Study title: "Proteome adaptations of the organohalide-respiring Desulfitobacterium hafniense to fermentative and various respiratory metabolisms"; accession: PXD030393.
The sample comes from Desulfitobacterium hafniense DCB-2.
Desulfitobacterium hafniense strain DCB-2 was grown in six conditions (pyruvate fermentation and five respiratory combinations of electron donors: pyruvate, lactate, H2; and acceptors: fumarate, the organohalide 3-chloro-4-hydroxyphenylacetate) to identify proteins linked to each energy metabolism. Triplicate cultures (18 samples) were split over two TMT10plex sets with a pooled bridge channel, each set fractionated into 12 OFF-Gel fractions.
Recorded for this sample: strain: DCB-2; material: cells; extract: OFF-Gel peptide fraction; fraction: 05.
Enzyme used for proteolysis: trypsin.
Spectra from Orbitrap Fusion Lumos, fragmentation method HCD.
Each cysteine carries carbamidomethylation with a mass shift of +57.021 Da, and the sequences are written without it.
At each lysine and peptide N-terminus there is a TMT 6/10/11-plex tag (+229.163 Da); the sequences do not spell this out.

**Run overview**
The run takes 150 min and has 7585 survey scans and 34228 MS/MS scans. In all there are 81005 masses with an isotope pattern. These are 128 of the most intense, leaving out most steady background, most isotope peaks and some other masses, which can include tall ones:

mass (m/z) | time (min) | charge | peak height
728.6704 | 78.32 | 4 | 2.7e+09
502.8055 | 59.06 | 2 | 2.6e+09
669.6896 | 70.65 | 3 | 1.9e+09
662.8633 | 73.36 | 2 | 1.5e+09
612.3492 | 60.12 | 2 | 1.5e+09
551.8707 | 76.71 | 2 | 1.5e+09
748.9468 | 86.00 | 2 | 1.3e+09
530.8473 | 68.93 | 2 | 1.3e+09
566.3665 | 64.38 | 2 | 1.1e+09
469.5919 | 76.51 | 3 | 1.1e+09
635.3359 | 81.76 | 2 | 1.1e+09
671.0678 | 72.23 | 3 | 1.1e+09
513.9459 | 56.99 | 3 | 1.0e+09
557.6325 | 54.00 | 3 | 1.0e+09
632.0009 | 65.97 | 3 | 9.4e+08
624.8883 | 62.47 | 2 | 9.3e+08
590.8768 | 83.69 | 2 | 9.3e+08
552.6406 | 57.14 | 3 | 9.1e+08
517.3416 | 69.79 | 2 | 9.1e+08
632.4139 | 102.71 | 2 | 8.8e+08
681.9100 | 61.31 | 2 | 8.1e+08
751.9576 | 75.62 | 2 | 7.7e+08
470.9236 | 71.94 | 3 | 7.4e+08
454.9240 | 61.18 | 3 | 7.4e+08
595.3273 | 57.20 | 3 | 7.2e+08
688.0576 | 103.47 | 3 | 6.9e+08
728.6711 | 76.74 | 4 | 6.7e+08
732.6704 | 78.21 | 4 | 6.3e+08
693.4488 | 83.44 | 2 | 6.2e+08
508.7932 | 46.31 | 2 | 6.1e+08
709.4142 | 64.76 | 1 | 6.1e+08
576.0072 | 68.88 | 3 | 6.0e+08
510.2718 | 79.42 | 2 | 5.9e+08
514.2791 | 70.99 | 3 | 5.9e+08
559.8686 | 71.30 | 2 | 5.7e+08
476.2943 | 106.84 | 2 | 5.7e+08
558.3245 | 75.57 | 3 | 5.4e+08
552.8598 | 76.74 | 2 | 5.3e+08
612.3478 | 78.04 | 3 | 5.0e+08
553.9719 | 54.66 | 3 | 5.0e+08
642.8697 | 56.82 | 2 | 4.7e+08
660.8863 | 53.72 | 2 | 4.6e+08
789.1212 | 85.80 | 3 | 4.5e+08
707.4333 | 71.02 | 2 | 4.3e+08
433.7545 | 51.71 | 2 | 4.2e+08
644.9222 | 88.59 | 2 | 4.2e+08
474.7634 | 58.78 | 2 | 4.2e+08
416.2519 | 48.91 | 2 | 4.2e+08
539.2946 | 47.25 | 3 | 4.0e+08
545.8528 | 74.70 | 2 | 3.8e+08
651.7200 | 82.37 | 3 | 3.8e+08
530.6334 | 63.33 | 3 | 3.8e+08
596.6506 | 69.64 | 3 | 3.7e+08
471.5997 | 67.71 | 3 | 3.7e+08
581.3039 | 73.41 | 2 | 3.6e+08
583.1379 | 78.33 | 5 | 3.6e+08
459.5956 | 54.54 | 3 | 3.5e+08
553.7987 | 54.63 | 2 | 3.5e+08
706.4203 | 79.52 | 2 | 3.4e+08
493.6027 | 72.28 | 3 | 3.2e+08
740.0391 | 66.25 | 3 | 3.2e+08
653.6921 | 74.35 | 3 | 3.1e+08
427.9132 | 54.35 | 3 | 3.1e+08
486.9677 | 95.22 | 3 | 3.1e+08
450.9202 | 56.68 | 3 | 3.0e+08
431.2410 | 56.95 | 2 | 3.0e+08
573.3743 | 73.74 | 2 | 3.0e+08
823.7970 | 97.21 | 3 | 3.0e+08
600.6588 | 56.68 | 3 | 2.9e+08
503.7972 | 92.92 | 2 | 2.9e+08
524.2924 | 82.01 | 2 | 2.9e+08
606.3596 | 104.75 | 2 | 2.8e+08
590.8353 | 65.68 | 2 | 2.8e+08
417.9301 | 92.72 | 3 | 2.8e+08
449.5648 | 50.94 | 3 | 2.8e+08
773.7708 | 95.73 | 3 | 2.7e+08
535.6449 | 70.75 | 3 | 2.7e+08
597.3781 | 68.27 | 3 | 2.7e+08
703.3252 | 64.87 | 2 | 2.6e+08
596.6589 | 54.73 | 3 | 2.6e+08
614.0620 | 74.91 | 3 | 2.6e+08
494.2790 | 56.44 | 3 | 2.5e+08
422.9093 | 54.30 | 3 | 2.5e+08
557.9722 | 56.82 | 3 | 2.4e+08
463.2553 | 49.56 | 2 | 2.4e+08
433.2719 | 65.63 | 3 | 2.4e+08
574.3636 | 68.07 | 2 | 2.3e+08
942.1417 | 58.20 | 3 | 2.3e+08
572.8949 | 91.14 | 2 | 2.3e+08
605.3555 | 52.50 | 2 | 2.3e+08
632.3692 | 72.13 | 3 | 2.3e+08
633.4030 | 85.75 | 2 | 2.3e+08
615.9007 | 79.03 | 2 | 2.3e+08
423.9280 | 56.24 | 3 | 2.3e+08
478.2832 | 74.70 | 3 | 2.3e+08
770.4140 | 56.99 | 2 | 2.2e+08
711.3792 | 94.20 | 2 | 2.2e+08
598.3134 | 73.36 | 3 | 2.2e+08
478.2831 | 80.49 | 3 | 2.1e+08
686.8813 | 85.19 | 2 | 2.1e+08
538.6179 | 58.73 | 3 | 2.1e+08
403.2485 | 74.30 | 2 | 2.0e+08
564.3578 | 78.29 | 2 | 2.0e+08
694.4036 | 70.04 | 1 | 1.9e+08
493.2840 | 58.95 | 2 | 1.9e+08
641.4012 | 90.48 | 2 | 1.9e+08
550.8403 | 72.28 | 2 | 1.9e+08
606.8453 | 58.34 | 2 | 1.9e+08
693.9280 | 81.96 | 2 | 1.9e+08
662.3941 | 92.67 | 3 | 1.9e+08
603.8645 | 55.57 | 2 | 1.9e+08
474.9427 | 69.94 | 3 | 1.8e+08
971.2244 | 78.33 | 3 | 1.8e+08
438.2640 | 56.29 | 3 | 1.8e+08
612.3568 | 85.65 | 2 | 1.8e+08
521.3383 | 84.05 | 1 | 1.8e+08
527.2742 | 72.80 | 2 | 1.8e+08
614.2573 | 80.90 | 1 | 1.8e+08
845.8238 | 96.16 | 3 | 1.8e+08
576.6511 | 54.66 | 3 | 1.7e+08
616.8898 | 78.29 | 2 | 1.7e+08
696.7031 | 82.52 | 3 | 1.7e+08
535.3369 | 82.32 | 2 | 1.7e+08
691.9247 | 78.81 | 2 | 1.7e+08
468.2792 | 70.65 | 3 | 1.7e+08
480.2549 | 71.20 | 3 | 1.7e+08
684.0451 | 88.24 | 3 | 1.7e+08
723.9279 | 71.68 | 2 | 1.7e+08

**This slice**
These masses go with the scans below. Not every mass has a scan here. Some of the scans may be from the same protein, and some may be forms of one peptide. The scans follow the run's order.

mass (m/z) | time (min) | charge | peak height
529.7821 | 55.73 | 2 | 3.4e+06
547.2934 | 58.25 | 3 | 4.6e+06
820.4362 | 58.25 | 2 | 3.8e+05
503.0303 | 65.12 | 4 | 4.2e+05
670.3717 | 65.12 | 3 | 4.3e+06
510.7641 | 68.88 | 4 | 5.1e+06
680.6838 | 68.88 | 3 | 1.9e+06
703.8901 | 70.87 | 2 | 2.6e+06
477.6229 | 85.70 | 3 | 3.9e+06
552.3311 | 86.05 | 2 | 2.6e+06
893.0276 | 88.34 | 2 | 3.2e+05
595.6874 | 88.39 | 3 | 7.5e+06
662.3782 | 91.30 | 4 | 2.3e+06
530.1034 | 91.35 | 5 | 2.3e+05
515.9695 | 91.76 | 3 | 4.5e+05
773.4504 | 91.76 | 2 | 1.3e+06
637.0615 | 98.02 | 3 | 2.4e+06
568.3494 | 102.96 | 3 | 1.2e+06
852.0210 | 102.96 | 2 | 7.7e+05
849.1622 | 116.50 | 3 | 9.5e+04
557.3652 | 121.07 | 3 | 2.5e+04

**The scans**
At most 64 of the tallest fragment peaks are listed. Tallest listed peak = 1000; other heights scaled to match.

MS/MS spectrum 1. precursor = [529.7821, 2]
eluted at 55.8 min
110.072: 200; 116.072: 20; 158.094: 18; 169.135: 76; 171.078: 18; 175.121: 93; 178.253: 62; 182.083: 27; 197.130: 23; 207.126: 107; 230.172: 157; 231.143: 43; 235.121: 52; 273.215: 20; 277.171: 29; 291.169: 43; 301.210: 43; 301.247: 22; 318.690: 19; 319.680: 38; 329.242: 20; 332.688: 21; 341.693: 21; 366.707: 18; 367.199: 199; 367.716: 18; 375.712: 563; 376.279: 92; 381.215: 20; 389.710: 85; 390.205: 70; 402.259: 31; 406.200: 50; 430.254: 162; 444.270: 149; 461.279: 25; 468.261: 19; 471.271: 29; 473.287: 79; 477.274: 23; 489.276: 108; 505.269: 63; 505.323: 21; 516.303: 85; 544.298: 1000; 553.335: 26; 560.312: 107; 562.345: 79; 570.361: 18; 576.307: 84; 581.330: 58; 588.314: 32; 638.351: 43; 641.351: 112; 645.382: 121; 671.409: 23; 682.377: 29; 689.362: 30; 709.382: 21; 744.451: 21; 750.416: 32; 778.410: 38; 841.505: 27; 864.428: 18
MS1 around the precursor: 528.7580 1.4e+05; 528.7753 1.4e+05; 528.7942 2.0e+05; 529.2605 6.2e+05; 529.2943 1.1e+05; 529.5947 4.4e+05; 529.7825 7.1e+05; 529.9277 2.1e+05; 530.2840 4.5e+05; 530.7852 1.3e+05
Candidate peptides:
1) AENPHVY 90%
Fragment matches:
m/z 544.298: b3
m/z 110.072: imm H
m/z 430.254: b2
m/z 230.172: cleaved tag
m/z 641.351: b4
m/z 516.303: a3
m/z 389.710: b5++
m/z 301.210: b1
m/z 778.410: b5
m/z 750.416: a5
m/z 402.259: a2
m/z 182.083: y1
m/z 273.215: a1

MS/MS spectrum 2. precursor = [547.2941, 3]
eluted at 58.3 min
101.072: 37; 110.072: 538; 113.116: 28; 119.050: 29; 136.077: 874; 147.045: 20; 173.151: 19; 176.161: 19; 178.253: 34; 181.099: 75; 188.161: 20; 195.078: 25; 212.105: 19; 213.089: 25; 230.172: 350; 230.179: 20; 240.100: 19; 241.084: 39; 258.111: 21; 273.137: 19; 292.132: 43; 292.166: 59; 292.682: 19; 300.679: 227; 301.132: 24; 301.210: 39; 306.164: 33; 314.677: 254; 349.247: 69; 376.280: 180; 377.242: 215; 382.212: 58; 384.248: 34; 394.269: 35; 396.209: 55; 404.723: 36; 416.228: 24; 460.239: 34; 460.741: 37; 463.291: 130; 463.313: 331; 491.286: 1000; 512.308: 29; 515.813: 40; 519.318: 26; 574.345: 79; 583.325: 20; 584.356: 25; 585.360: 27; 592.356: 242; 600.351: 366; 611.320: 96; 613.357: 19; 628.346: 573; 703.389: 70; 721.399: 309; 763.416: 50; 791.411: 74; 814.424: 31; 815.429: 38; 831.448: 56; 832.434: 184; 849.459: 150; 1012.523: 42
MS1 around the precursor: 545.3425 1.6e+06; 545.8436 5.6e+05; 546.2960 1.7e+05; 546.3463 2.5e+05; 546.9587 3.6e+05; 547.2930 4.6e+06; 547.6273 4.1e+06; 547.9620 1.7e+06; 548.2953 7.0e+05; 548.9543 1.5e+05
Candidate peptides:
1) FNHYQEESK 99%
Fragment matches:
m/z 491.286: b2
m/z 136.077: imm Y
m/z 628.346: b3
m/z 110.072: imm H
m/z 600.351: a3
m/z 230.172: cleaved tag
m/z 463.313: y2
m/z 721.399: y4
m/z 314.677: b3++
m/z 592.356: y3
m/z 377.242: b1
m/z 832.434: y5-NH3
m/z 376.280: y1
m/z 849.459: y5
m/z 463.291: a2
m/z 611.320: b3-NH3
m/z 574.345: y3-H2O
m/z 791.411: b4
m/z 703.389: y4-H2O
m/z 349.247: a1
m/z 831.448: y5-H2O
m/z 396.209: b4++
m/z 763.416: a4
m/z 292.132: int(YQ)
m/z 1012.523: y6
m/z 460.741: b5++ isotope
m/z 101.072: imm Q
m/z 460.239: b5++
m/z 306.164: b3-NH3++
m/z 416.228: y5-H2O++
m/z 301.132: int(HY)
m/z 258.111: int(QE)
m/z 273.137: int(HY-CO)
m/z 240.100: int(QE-H2O)

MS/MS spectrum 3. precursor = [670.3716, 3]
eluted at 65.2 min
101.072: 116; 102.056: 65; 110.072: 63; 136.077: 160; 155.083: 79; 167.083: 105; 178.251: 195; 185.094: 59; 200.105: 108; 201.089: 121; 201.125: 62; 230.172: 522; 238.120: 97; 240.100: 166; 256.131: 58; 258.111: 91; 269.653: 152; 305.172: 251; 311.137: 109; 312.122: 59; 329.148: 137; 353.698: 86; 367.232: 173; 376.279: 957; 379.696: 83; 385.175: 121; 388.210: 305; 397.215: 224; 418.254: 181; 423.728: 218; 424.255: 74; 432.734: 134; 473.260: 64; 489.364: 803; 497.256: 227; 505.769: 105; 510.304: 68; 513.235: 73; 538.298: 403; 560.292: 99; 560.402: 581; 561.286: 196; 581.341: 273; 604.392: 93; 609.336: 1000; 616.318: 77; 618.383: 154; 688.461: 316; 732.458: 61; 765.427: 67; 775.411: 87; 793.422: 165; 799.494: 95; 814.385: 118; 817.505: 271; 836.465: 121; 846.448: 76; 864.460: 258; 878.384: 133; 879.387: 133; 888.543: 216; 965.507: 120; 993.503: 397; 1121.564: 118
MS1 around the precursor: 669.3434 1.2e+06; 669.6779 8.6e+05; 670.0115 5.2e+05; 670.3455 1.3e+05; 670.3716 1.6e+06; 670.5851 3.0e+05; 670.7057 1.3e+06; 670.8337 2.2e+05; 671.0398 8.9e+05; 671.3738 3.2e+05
Candidate peptides:
1) HGNAPSAEQAEQALK 99%
Fragment matches:
m/z 609.336: b4
m/z 376.279: y1
m/z 489.364: y2
m/z 560.402: y3
m/z 230.172: cleaved tag
m/z 538.298: b3
m/z 993.503: b8
m/z 688.461: y4
m/z 388.210: b6-H2O++
m/z 581.341: a4
m/z 817.505: y5
m/z 864.460: b7
m/z 305.172: b4++
m/z 497.256: b8++
m/z 397.215: b6++
m/z 423.728: b7-H2O++
m/z 888.543: y6
m/z 561.286: b9++
m/z 367.232: b1
m/z 240.100: int(EQ-H2O)
m/z 793.422: b6
m/z 269.653: b3++
m/z 329.148: int(AEQ)
m/z 432.734: b7++
m/z 201.089: int(AE)
m/z 385.175: int(PSAE)
m/z 836.465: a7
m/z 965.507: a8
m/z 1121.564: b9
m/z 101.072: imm Q
m/z 311.137: int(AEQ-H2O)
m/z 200.105: int(QA)
m/z 167.083: int(PS-H2O)
m/z 238.120: int(APS-H2O)
m/z 799.494: y5-H2O
m/z 258.111: int(EQ)
m/z 775.411: b6-H2O
m/z 353.698: b5++
m/z 846.448: b7-H2O
m/z 424.255: b2
m/z 513.235: int(PSAEQ)
m/z 510.304: a3
m/z 765.427: a6
m/z 102.056: imm E
m/z 110.072: imm H
m/z 185.094: int(PS)
m/z 256.131: int(APS)

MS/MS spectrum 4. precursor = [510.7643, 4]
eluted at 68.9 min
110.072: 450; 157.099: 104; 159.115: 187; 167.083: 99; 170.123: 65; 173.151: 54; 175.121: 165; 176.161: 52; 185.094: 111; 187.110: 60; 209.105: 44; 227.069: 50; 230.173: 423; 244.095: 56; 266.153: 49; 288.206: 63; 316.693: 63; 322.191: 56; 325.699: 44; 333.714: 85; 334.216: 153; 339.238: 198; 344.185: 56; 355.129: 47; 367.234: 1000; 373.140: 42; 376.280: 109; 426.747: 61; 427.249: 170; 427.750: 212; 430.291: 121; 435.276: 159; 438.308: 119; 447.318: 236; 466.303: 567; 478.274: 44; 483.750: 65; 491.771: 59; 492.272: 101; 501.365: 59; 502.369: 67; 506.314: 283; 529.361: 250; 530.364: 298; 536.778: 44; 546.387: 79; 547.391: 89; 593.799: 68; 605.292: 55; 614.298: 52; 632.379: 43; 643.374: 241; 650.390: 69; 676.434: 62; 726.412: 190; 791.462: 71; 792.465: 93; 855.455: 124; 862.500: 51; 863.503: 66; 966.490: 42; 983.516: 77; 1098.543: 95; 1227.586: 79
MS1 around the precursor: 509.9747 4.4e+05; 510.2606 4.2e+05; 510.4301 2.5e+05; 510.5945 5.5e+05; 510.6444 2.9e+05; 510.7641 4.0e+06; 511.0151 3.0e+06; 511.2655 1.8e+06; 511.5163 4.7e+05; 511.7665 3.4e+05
Candidate peptides:
1) HVPSVEDQEM(ox)HAFLR 99%
Fragment matches:
m/z 367.234: b1
m/z 466.303: b2
m/z 110.072: imm H
m/z 230.173: cleaved tag
m/z 506.314: y4
m/z 643.374: y5
m/z 339.238: a1
m/z 726.412: y6-CH4SO
m/z 159.115: int(SV-CO)
m/z 175.121: y1
m/z 435.276: y3
m/z 855.455: y7-CH4SO
m/z 438.308: a2
m/z 185.094: int(PS)
m/z 157.099: int(PS-CO)
m/z 167.083: int(PS-H2O)
m/z 1098.543: y9-CH4SO
m/z 1227.586: y10-CH4SO
m/z 983.516: y8-CH4SO
m/z 650.390: b4
m/z 288.206: y2
m/z 316.693: b4-H2O++
m/z 187.110: int(SV)
m/z 244.095: int(DQ)
m/z 322.191: y5++
m/z 355.129: int(EDQ-H2O)
m/z 325.699: b4++
m/z 209.105: int(HA)
m/z 632.379: b4-H2O
m/z 373.140: int(EDQ)

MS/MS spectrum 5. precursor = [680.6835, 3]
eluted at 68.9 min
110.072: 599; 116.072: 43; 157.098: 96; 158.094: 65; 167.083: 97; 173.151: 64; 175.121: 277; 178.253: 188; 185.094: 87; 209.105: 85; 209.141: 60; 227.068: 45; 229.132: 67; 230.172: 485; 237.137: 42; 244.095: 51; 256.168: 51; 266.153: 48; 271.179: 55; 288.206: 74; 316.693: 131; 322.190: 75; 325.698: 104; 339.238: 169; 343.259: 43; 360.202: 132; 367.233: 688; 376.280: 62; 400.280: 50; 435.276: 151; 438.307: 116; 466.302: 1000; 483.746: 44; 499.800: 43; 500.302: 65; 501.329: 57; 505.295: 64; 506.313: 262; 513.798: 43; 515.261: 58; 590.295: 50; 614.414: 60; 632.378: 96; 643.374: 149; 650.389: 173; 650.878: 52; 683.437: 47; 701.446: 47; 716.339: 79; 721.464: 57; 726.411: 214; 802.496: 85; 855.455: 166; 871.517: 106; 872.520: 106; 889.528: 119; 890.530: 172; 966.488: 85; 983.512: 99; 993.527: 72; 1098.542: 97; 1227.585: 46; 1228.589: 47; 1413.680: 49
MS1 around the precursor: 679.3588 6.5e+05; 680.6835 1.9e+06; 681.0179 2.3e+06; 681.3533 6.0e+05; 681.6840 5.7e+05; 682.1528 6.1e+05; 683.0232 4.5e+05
Same neutral mass as scan 4, at another charge and at about the same time. Recurring here: scan 4's b4, b4++, y1, y2, y3, y4, y5 and y5++.
Candidate peptides:
1) HVPSVEDQEM(ox)HAFLR 99%
Fragment matches:
m/z 466.302: b2
m/z 367.233: b1
m/z 110.072: imm H
m/z 230.172: cleaved tag
m/z 175.121: y1
m/z 506.313: y4
m/z 726.411: y6-CH4SO
m/z 650.389: b4
m/z 339.238: a1
m/z 855.455: y7-CH4SO
m/z 435.276: y3
m/z 643.374: y5
m/z 316.693: b4-H2O++
m/z 438.307: a2
m/z 325.698: b4++
m/z 983.512: y8-CH4SO
m/z 1098.542: y9-CH4SO
m/z 167.083: int(PS-H2O)
m/z 157.098: int(PS-CO)
m/z 632.378: b4-H2O
m/z 185.094: int(PS)
m/z 209.105: int(HA)
m/z 322.190: y5++
m/z 288.206: y2
m/z 993.527: b7
m/z 158.094: y1-NH3
m/z 271.179: y2-NH3
m/z 244.095: int(DQ)
m/z 1413.680: y12-CH4SO
m/z 1228.589: y10-CH4SO isotope
m/z 1227.585: y10-CH4SO

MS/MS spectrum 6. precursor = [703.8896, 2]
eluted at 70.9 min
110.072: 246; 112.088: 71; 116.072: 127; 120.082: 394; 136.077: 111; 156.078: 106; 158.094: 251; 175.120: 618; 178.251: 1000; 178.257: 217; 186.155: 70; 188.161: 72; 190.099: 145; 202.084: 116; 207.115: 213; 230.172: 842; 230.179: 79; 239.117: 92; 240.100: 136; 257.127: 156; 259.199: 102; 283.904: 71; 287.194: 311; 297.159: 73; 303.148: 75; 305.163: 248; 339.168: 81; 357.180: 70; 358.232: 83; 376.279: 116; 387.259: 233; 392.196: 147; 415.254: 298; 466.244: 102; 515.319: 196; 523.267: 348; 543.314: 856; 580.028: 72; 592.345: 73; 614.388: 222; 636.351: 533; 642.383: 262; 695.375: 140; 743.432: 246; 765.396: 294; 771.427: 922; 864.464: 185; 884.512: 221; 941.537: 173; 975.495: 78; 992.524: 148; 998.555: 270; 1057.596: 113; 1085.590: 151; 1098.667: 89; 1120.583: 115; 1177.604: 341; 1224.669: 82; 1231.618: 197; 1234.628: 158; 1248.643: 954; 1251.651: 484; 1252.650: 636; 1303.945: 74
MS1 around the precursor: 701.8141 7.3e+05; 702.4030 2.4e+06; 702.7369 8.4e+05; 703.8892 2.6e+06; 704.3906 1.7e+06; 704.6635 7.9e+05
Candidate peptides:
1) GQQVEIGGSFR 99%
Fragment matches:
m/z 771.427: b5
m/z 543.314: b3
m/z 230.172: cleaved tag
m/z 175.120: y1
m/z 636.351: y6
m/z 120.082: imm F
m/z 523.267: y5
m/z 287.194: b1
m/z 415.254: b2
m/z 765.396: y7
m/z 998.555: b8
m/z 642.383: b4
m/z 158.094: y1-NH3
m/z 305.163: y2-NH3
m/z 743.432: a5
m/z 387.259: a2
m/z 614.388: a4
m/z 884.512: b6
m/z 515.319: a3
m/z 864.464: y8
m/z 941.537: b7
m/z 257.127: int(QQ)
m/z 1085.590: b9
m/z 992.524: y9
m/z 392.196: y3-NH3
m/z 695.375: precursor-NH3++
m/z 202.084: int(GGS)
m/z 1120.583: y10
m/z 1057.596: a9
m/z 259.199: a1
m/z 466.244: y4
m/z 339.168: int(QVE-H2O)
m/z 975.495: y9-NH3
m/z 112.088: imm R-NH3
m/z 357.180: int(QVE)

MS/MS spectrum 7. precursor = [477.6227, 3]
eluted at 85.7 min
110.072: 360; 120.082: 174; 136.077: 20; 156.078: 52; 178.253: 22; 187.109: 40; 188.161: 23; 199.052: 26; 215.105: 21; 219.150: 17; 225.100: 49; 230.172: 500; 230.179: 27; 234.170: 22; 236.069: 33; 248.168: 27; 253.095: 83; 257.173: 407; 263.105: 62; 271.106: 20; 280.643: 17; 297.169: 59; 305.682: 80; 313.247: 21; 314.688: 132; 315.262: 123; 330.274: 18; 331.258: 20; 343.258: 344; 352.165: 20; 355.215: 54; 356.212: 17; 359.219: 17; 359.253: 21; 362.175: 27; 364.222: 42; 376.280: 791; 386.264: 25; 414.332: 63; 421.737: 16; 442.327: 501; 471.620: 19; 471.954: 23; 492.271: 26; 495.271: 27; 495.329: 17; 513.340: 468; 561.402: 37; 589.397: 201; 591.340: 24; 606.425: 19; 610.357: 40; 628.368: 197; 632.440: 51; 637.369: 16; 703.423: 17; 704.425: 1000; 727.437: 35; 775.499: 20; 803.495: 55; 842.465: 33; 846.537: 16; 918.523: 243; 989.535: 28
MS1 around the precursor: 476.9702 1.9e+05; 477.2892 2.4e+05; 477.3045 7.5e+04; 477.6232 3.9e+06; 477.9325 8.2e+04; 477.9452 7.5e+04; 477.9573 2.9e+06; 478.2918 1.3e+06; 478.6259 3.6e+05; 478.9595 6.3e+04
Candidate peptides:
1) LVFDVDHK 99%
Fragment matches:
m/z 704.425: b4
m/z 376.280: y1
m/z 442.327: b2
m/z 230.172: cleaved tag
m/z 513.340: y2
m/z 257.173: y2++
m/z 110.072: imm H
m/z 343.258: b1
m/z 918.523: b6
m/z 589.397: b3
m/z 628.368: y3
m/z 120.082: imm F
m/z 314.688: y3++
m/z 315.262: a1
m/z 253.095: int(DH)
m/z 305.682: y3-H2O++
m/z 414.332: a2
m/z 263.105: int(FD)
m/z 803.495: b5
m/z 355.215: y4-H2O++
m/z 225.100: int(DH-CO)
m/z 364.222: y4++
m/z 187.109: int(DV-CO)
m/z 610.357: y3-H2O
m/z 561.402: a3
m/z 727.437: y4
m/z 842.465: y5
m/z 989.535: y6
m/z 362.175: int(VFD)
m/z 495.271: y6++
m/z 471.954: precursor-H2O+++ isotope
m/z 359.253: y1-NH3
m/z 215.105: int(DV)
m/z 352.165: int(VDH)
m/z 775.499: a5
m/z 471.620: precursor-H2O+++
m/z 495.329: y2-H2O
m/z 421.737: y5++

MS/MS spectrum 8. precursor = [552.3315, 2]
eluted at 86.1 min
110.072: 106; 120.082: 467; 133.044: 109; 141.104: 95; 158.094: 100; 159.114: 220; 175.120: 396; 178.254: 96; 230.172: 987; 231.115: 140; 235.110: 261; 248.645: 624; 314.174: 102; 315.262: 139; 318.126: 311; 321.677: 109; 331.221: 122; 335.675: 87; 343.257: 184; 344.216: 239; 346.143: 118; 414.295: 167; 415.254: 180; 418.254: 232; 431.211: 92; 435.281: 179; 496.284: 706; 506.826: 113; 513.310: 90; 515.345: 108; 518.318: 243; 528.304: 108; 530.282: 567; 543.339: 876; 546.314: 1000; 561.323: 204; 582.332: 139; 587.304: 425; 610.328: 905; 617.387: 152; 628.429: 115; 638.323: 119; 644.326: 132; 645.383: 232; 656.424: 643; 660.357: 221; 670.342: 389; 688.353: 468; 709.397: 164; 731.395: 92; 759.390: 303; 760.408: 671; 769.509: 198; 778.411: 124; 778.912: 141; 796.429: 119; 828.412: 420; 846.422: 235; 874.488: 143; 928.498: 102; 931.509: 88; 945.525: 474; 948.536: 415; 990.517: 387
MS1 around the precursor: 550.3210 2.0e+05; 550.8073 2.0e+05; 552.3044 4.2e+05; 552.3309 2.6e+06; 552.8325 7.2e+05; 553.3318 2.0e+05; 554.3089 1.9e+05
Candidate peptides:
1) LAEIICR 98%
Fragment matches:
m/z 230.172: cleaved tag
m/z 543.339: b3
m/z 656.424: b4
m/z 175.120: y1
m/z 318.126: y2-NH3
m/z 561.323: y4
m/z 769.509: b5
m/z 343.257: b1
m/z 414.295: b2
m/z 315.262: a1
m/z 628.429: a4
m/z 133.044: imm C(cam)
m/z 515.345: a3
m/z 158.094: y1-NH3
m/z 431.211: y3-NH3

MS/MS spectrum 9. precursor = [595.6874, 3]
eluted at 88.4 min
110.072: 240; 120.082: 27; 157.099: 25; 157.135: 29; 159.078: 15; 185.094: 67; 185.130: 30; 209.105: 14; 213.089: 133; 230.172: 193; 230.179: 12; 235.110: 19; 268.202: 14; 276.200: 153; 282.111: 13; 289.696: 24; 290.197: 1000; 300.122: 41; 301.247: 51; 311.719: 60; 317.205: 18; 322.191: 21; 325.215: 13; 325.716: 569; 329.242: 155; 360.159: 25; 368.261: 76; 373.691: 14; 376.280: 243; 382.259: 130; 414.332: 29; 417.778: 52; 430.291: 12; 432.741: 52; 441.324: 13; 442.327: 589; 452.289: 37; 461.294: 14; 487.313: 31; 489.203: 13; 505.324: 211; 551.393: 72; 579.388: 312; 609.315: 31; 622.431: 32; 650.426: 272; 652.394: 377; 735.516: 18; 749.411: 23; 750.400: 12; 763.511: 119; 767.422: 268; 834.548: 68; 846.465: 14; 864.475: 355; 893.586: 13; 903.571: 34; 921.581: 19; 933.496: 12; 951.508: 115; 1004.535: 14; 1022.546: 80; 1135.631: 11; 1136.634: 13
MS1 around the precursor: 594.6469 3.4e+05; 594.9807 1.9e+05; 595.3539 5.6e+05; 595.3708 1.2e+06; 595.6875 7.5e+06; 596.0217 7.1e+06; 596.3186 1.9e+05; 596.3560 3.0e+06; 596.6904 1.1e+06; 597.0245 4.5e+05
Candidate peptides:
1) VLHALASPDFEK 99%
Fragment matches:
m/z 290.197: b3++
m/z 442.327: b2
m/z 325.716: b4++
m/z 652.394: y3
m/z 864.475: y5
m/z 579.388: b3
m/z 650.426: b4
m/z 767.422: y4
m/z 376.280: y1
m/z 110.072: imm H
m/z 505.324: y2
m/z 230.172: cleaved tag
m/z 329.242: b1
m/z 213.089: int(PD)
m/z 382.259: b5++
m/z 763.511: b5
m/z 951.508: y6
m/z 1022.546: y7
m/z 551.393: a3
m/z 834.548: b6
m/z 185.094: int(SP)
m/z 432.741: y5++
m/z 417.778: b6++
m/z 301.247: a1
m/z 300.122: int(SPD)
m/z 452.289: b7-H2O++
m/z 903.571: b7-H2O
m/z 622.431: a4
m/z 487.313: y2-H2O
m/z 185.130: int(AL)
m/z 414.332: a2
m/z 157.135: int(AL-CO)
m/z 120.082: imm F
m/z 157.099: int(SP-CO)
m/z 360.159: int(PDF)
m/z 749.411: y4-H2O
m/z 322.191: int(LHA)
m/z 921.581: b7
m/z 735.516: a5
m/z 159.078: int(AS)
m/z 1004.535: y7-H2O
m/z 461.294: b7++
m/z 846.465: y5-H2O
m/z 209.105: int(HA)
m/z 893.586: a7
m/z 282.111: int(SPD-H2O)
m/z 1136.634: y8 isotope
m/z 489.203: int(PDFE)
m/z 933.496: y6-H2O
m/z 750.400: y4-NH3
m/z 1135.631: y8

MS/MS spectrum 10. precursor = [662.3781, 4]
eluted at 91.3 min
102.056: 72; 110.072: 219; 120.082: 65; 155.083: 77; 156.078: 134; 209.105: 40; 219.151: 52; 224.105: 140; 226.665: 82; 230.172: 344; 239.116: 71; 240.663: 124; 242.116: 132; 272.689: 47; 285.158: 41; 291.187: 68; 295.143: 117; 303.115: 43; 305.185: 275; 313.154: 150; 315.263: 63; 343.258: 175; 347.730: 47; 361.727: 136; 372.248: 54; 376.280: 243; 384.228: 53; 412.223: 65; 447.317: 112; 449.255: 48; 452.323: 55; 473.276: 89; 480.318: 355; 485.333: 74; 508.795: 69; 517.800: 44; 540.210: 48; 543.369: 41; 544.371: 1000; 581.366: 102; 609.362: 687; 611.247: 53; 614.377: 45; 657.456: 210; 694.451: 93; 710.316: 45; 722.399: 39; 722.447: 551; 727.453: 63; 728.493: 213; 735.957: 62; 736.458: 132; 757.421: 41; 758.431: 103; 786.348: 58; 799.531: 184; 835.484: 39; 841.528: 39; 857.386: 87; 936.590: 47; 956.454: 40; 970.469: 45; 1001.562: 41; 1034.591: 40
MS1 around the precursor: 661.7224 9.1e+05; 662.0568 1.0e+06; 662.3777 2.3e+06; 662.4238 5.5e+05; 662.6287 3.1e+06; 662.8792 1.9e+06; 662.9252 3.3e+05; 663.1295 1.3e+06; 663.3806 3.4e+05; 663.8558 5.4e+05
Candidate peptides:
1) LHELPGSAVFVDESHAALPAK 99%
Fragment matches:
m/z 544.371: y3
m/z 609.362: b3
m/z 722.447: b4
m/z 480.318: b2
m/z 230.172: cleaved tag
m/z 305.185: b3++
m/z 376.280: y1
m/z 110.072: imm H
m/z 728.493: y5
m/z 657.456: y4
m/z 799.531: y6
m/z 343.258: b1
m/z 313.154: int(PGSA)
m/z 224.105: int(PGS-H2O)
m/z 361.727: b4++
m/z 242.116: int(PGS)
m/z 240.663: b2++
m/z 447.317: y2
m/z 581.366: a3
m/z 694.451: a4
m/z 473.276: b7-H2O++
m/z 155.083: int(PG)
m/z 102.056: imm E
m/z 508.795: b8-H2O++
m/z 120.082: imm F
m/z 412.223: int(PGSAV)
m/z 315.263: a1
m/z 452.323: a2
m/z 272.689: y3++
m/z 936.590: y7
m/z 517.800: b8++
m/z 757.421: y12++
m/z 209.105: int(HA)
m/z 1034.591: b8

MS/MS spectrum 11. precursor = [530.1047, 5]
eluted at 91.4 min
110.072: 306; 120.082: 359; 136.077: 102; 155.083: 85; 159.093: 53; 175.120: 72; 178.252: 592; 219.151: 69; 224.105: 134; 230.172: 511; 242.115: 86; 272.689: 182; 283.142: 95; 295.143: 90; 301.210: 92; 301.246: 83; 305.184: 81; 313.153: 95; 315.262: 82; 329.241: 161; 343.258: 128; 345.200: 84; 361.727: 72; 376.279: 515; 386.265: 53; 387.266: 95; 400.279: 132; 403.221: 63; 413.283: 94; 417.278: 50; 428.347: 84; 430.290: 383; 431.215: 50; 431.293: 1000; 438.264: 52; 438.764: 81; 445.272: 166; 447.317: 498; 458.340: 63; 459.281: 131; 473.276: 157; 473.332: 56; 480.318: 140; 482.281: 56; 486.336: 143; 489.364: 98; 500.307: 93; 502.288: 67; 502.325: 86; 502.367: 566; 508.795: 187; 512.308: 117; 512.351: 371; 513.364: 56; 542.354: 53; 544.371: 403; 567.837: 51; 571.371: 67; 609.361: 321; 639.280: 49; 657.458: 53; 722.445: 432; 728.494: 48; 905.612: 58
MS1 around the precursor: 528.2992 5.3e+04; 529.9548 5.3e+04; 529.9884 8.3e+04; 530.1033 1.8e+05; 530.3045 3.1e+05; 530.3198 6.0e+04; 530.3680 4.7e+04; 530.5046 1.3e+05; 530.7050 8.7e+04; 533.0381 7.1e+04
The same neutral mass as scan 10, in a different charge state and at about the same time. Recurring here: scan 10's b4, b4++, y1, y2, y3, y3++, y4 and y5.
Candidate peptides:
1) LHELPGSAVFVDESHAALPAK 99%
Fragment matches:
m/z 376.279: y1
m/z 230.172: cleaved tag
m/z 447.317: y2
m/z 722.445: b4
m/z 544.371: y3
m/z 430.290: y2-NH3
m/z 120.082: imm F
m/z 609.361: b3
m/z 110.072: imm H
m/z 508.795: b8-H2O++
m/z 272.689: y3++
m/z 473.276: b7-H2O++
m/z 480.318: b2
m/z 224.105: int(PGS-H2O)
m/z 343.258: b1
m/z 313.153: int(PGSA)
m/z 242.115: int(PGS)
m/z 155.083: int(PG)
m/z 315.262: a1
m/z 305.184: b3++
m/z 438.764: b6++
m/z 361.727: b4++
m/z 482.281: b7++
m/z 657.458: y4
m/z 567.837: y9-H2O++
m/z 728.494: y5

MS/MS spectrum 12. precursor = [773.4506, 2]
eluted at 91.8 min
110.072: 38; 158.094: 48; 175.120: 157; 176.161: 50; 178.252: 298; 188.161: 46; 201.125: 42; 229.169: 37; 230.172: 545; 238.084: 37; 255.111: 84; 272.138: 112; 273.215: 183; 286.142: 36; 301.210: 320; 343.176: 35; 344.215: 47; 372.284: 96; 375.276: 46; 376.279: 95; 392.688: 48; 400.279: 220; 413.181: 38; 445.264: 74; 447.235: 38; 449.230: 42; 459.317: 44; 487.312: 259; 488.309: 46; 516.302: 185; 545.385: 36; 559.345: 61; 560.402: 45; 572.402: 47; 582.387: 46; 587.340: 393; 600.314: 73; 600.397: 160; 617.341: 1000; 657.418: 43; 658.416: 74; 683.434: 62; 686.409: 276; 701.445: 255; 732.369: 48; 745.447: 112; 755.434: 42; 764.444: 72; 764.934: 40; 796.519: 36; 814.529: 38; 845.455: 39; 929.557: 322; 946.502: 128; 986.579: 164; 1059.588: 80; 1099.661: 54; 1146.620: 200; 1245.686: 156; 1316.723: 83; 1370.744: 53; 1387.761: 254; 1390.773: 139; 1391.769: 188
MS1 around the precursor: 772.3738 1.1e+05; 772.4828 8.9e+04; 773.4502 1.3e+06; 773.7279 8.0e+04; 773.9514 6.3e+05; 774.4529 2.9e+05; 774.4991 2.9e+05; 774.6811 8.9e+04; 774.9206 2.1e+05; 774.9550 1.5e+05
Candidate peptides:
1) AVSLTIDGLSANR 99%
Fragment matches:
m/z 617.341: y6
m/z 230.172: cleaved tag
m/z 929.557: b7
m/z 301.210: b1
m/z 487.312: b3
m/z 701.445: b5
m/z 400.279: b2
m/z 1146.620: y11
m/z 273.215: a1
m/z 986.579: b8
m/z 600.397: b4
m/z 175.120: y1
m/z 1245.686: y12
m/z 946.502: y9
m/z 272.138: y2-NH3
m/z 372.284: a2
m/z 1059.588: y10
m/z 600.314: y6-NH3
m/z 764.444: precursor-H2O++
m/z 683.434: b5-H2O
m/z 1099.661: b9
m/z 732.369: y7
m/z 158.094: y1-NH3
m/z 572.402: a4
m/z 582.387: b4-H2O
m/z 459.317: a3
m/z 201.125: int(SL)
m/z 764.934: precursor-NH3++
m/z 845.455: y8
m/z 447.235: y4
m/z 814.529: b6
m/z 286.142: int(IDG)
m/z 796.519: b6-H2O
m/z 343.176: y3-NH3

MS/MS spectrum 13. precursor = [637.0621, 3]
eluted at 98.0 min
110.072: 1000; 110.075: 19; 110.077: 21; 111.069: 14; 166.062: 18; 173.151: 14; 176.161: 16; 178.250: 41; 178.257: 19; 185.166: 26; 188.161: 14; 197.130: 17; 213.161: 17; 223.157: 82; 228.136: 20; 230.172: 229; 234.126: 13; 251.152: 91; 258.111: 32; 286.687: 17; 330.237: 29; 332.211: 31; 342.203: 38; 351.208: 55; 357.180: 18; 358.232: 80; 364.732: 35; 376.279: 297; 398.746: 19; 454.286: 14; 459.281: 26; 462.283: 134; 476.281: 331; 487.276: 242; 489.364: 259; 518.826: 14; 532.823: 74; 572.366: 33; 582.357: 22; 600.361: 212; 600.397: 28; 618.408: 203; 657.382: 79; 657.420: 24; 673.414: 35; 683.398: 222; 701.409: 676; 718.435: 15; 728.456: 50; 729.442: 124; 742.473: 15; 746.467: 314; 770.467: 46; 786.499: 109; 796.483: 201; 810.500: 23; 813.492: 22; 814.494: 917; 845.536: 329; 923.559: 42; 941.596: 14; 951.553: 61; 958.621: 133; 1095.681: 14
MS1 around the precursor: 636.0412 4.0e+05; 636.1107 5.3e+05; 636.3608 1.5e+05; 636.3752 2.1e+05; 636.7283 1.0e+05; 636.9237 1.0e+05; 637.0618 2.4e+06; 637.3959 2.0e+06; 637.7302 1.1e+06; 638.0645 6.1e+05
Candidate peptides:
1) QEITLHLVQELK 99%
Fragment matches:
m/z 110.072: imm H
m/z 814.494: b5
m/z 701.409: b4
m/z 476.281: b6++
m/z 845.536: y5
m/z 746.467: y4
m/z 376.279: y1
m/z 489.364: y2
m/z 487.276: b2
m/z 230.172: cleaved tag
m/z 683.398: b4-H2O
m/z 600.361: b3
m/z 618.408: y3
m/z 796.483: b5-H2O
m/z 958.621: y6
m/z 729.442: y4-NH3
m/z 786.499: a5
m/z 251.152: int(LH)
m/z 223.157: int(LH-CO)
m/z 358.232: b1
m/z 532.823: b7++
m/z 951.553: b6
m/z 728.456: y4-H2O
m/z 923.559: a6
m/z 673.414: a4
m/z 364.732: y4-H2O++
m/z 572.366: a3
m/z 258.111: int(QE)
m/z 330.237: a1
m/z 600.397: y3-H2O
m/z 185.166: int(LV-CO)
m/z 459.281: a2
m/z 582.357: b8++
m/z 228.136: int(VQ)
m/z 357.180: int(VQE)
m/z 213.161: int(LV)
m/z 941.596: y6-NH3
m/z 1095.681: y7

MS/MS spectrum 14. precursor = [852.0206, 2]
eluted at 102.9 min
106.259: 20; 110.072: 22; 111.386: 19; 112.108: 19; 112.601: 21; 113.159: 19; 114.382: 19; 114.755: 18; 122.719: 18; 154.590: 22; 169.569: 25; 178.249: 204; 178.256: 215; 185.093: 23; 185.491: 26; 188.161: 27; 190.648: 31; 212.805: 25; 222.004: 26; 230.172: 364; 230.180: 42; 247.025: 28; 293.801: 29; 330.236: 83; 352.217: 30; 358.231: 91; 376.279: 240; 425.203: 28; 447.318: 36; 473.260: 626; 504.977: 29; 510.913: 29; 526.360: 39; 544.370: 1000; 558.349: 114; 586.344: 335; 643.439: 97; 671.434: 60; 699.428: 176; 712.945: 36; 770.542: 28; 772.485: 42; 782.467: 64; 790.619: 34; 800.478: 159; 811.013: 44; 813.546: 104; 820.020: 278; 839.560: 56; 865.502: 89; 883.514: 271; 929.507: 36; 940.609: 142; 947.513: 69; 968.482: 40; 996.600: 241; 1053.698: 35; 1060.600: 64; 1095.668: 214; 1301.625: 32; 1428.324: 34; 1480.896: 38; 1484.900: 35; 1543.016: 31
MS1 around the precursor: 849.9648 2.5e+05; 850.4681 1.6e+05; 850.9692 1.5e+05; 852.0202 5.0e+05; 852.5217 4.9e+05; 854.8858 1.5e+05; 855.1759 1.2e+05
Candidate peptides:
1) QDIITM(ox)LVPAK 99%
Fragment matches:
m/z 544.370: y3
m/z 473.260: b2
m/z 230.172: cleaved tag
m/z 586.344: b3
m/z 820.020: precursor-CH4SO++
m/z 883.514: b6-CH4SO
m/z 996.600: b7-CH4SO
m/z 376.279: y1
m/z 1095.668: b8-CH4SO
m/z 699.428: b4
m/z 800.478: b5
m/z 940.609: y7-CH4SO
m/z 558.349: a3
m/z 643.439: y4
m/z 358.231: b1
m/z 330.236: a1
m/z 947.513: b6
m/z 782.467: b5-H2O
m/z 1060.600: b7
m/z 671.434: a4
m/z 839.560: y6-CH4SO
m/z 772.485: a5
m/z 526.360: y3-H2O
m/z 447.318: y2
m/z 929.507: b6-H2O
m/z 1053.698: y8-CH4SO

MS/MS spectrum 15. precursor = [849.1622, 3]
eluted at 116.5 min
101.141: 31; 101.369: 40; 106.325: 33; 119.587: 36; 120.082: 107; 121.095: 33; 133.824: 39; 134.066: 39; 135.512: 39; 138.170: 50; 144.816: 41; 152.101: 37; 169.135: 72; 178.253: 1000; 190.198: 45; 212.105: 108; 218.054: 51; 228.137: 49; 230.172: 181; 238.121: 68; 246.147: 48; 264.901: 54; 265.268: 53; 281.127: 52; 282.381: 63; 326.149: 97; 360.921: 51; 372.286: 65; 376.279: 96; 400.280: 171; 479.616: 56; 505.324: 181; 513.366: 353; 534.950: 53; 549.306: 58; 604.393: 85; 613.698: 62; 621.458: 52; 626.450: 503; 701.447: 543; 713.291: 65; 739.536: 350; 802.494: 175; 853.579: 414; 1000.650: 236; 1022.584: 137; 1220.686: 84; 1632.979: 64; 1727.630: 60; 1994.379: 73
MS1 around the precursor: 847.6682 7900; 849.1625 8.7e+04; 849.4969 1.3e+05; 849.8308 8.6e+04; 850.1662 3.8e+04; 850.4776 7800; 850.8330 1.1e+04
Candidate peptides:
1) AVLLLNFPNNPTGYTPVEK 99%
Fragment matches:
m/z 701.447: y4
m/z 626.450: b4
m/z 853.579: b6
m/z 513.366: b3
m/z 739.536: b5
m/z 1000.650: b7
m/z 230.172: cleaved tag
m/z 505.324: y2
m/z 802.494: y5
m/z 400.280: b2
m/z 1022.584: y7
m/z 212.105: int(PN)
m/z 120.082: imm F
m/z 326.149: int(PNN)
m/z 376.279: y1
m/z 604.393: y3
m/z 1220.686: y9
m/z 372.286: a2
m/z 228.137: int(LN)

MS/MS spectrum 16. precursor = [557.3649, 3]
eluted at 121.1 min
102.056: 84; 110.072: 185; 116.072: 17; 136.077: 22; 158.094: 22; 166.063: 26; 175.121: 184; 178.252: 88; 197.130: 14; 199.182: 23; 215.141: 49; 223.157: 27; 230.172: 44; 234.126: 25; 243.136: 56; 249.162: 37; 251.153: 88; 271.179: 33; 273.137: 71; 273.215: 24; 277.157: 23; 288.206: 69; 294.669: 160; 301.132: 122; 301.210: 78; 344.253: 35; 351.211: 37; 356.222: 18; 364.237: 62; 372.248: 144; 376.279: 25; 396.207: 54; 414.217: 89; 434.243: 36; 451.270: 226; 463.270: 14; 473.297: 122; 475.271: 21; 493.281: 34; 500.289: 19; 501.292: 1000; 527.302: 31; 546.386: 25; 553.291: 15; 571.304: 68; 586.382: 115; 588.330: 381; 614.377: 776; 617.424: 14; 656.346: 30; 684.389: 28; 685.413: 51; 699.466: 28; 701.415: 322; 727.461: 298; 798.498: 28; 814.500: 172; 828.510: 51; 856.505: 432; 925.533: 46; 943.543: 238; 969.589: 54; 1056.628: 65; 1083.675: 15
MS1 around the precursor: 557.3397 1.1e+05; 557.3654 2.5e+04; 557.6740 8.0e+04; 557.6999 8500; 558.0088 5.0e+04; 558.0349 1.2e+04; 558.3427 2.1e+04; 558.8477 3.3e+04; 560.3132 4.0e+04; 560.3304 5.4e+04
Candidate peptides:
1) QVIDILAAAGLK 35%
2) something else 65%
Fragment matches:
m/z 685.413: b4
m/z 230.172: cleaved tag
m/z 798.498: b5
m/z 376.279: y1
m/z 546.386: y3
m/z 1083.675: y9-NH3
m/z 617.424: y4

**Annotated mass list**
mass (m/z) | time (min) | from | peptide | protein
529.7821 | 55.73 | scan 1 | AENPHVY | Aminotransferase class I and II (B8FYP8)
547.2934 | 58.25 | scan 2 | FNHYQEESK | DUF1232 domain-containing protein (B8FX44)
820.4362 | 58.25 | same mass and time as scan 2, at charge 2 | FNHYQEESK | DUF1232 domain-containing protein (B8FX44)
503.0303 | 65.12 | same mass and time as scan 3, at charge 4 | HGNAPSAEQAEQALK | Transketolase domain protein (B8FYY8)
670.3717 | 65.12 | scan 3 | HGNAPSAEQAEQALK | Transketolase domain protein (B8FYY8)
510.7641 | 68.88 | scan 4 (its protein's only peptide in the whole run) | HVPSVEDQEM(ox)HAFLR | engB (rests on one peptide)
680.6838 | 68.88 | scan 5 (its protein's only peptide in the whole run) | HVPSVEDQEM(ox)HAFLR | engB (rests on one peptide)
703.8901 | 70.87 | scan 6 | GQQVEIGGSFR | selA
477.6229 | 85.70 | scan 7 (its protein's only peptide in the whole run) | LVFDVDHK | Signal transduction histidine kinase, LytS (B8FU66) (rests on one peptide)
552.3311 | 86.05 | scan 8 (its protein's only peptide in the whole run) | LAEIICR | Uroporphyrinogen decarboxylase (URO-D) domain-containing protein (B8FXL0) (rests on one peptide)
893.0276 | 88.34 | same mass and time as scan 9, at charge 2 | VLHALASPDFEK | Aminotransferase class I and II (B8FYP8)
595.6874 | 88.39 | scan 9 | VLHALASPDFEK | Aminotransferase class I and II (B8FYP8)
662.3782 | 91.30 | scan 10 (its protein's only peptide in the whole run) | LHELPGSAVFVDESHAALPAK | CRISPR-associated HD domain protein (B8FSK9) (rests on one peptide)
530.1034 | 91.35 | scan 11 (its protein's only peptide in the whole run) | LHELPGSAVFVDESHAALPAK | CRISPR-associated HD domain protein (B8FSK9) (rests on one peptide)
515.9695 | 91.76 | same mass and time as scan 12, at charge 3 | AVSLTIDGLSANR | selA
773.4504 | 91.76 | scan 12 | AVSLTIDGLSANR | selA
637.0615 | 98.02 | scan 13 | QEITLHLVQELK | selA
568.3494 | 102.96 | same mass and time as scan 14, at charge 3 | QDIITM(ox)LVPAK | Transketolase domain protein (B8FYY8)
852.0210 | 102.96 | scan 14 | QDIITM(ox)LVPAK | Transketolase domain protein (B8FYY8)
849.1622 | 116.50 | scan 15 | AVLLLNFPNNPTGYTPVEK | Aminotransferase class I and II (B8FYP8)
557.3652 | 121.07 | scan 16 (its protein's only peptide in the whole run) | QVIDILAAAGLK (only a guess) | Cobalamin B12-binding domain protein (B8FSA9), if the peptide is right (rests on one peptide)

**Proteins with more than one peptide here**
- Scans 1, 9 and 15: 3 peptides of Aminotransferase class I and II (Dhaf_2948, B8FYP8). These scans cover residues 14-20, 192-210 and 319-330 of its 429 residues.
- Scans 3 and 14: 2 peptides of Transketolase domain protein (Dhaf_4745, B8FYY8). These scans cover residues 16-26 and 253-267 of its 277 residues.
- Scans 6, 12 and 13: 3 peptides of L-seryl-tRNA(Sec) selenium transferase (selA, B8FUK2). These scans cover residues 69-80, 186-196 and 419-431 of its 476 residues.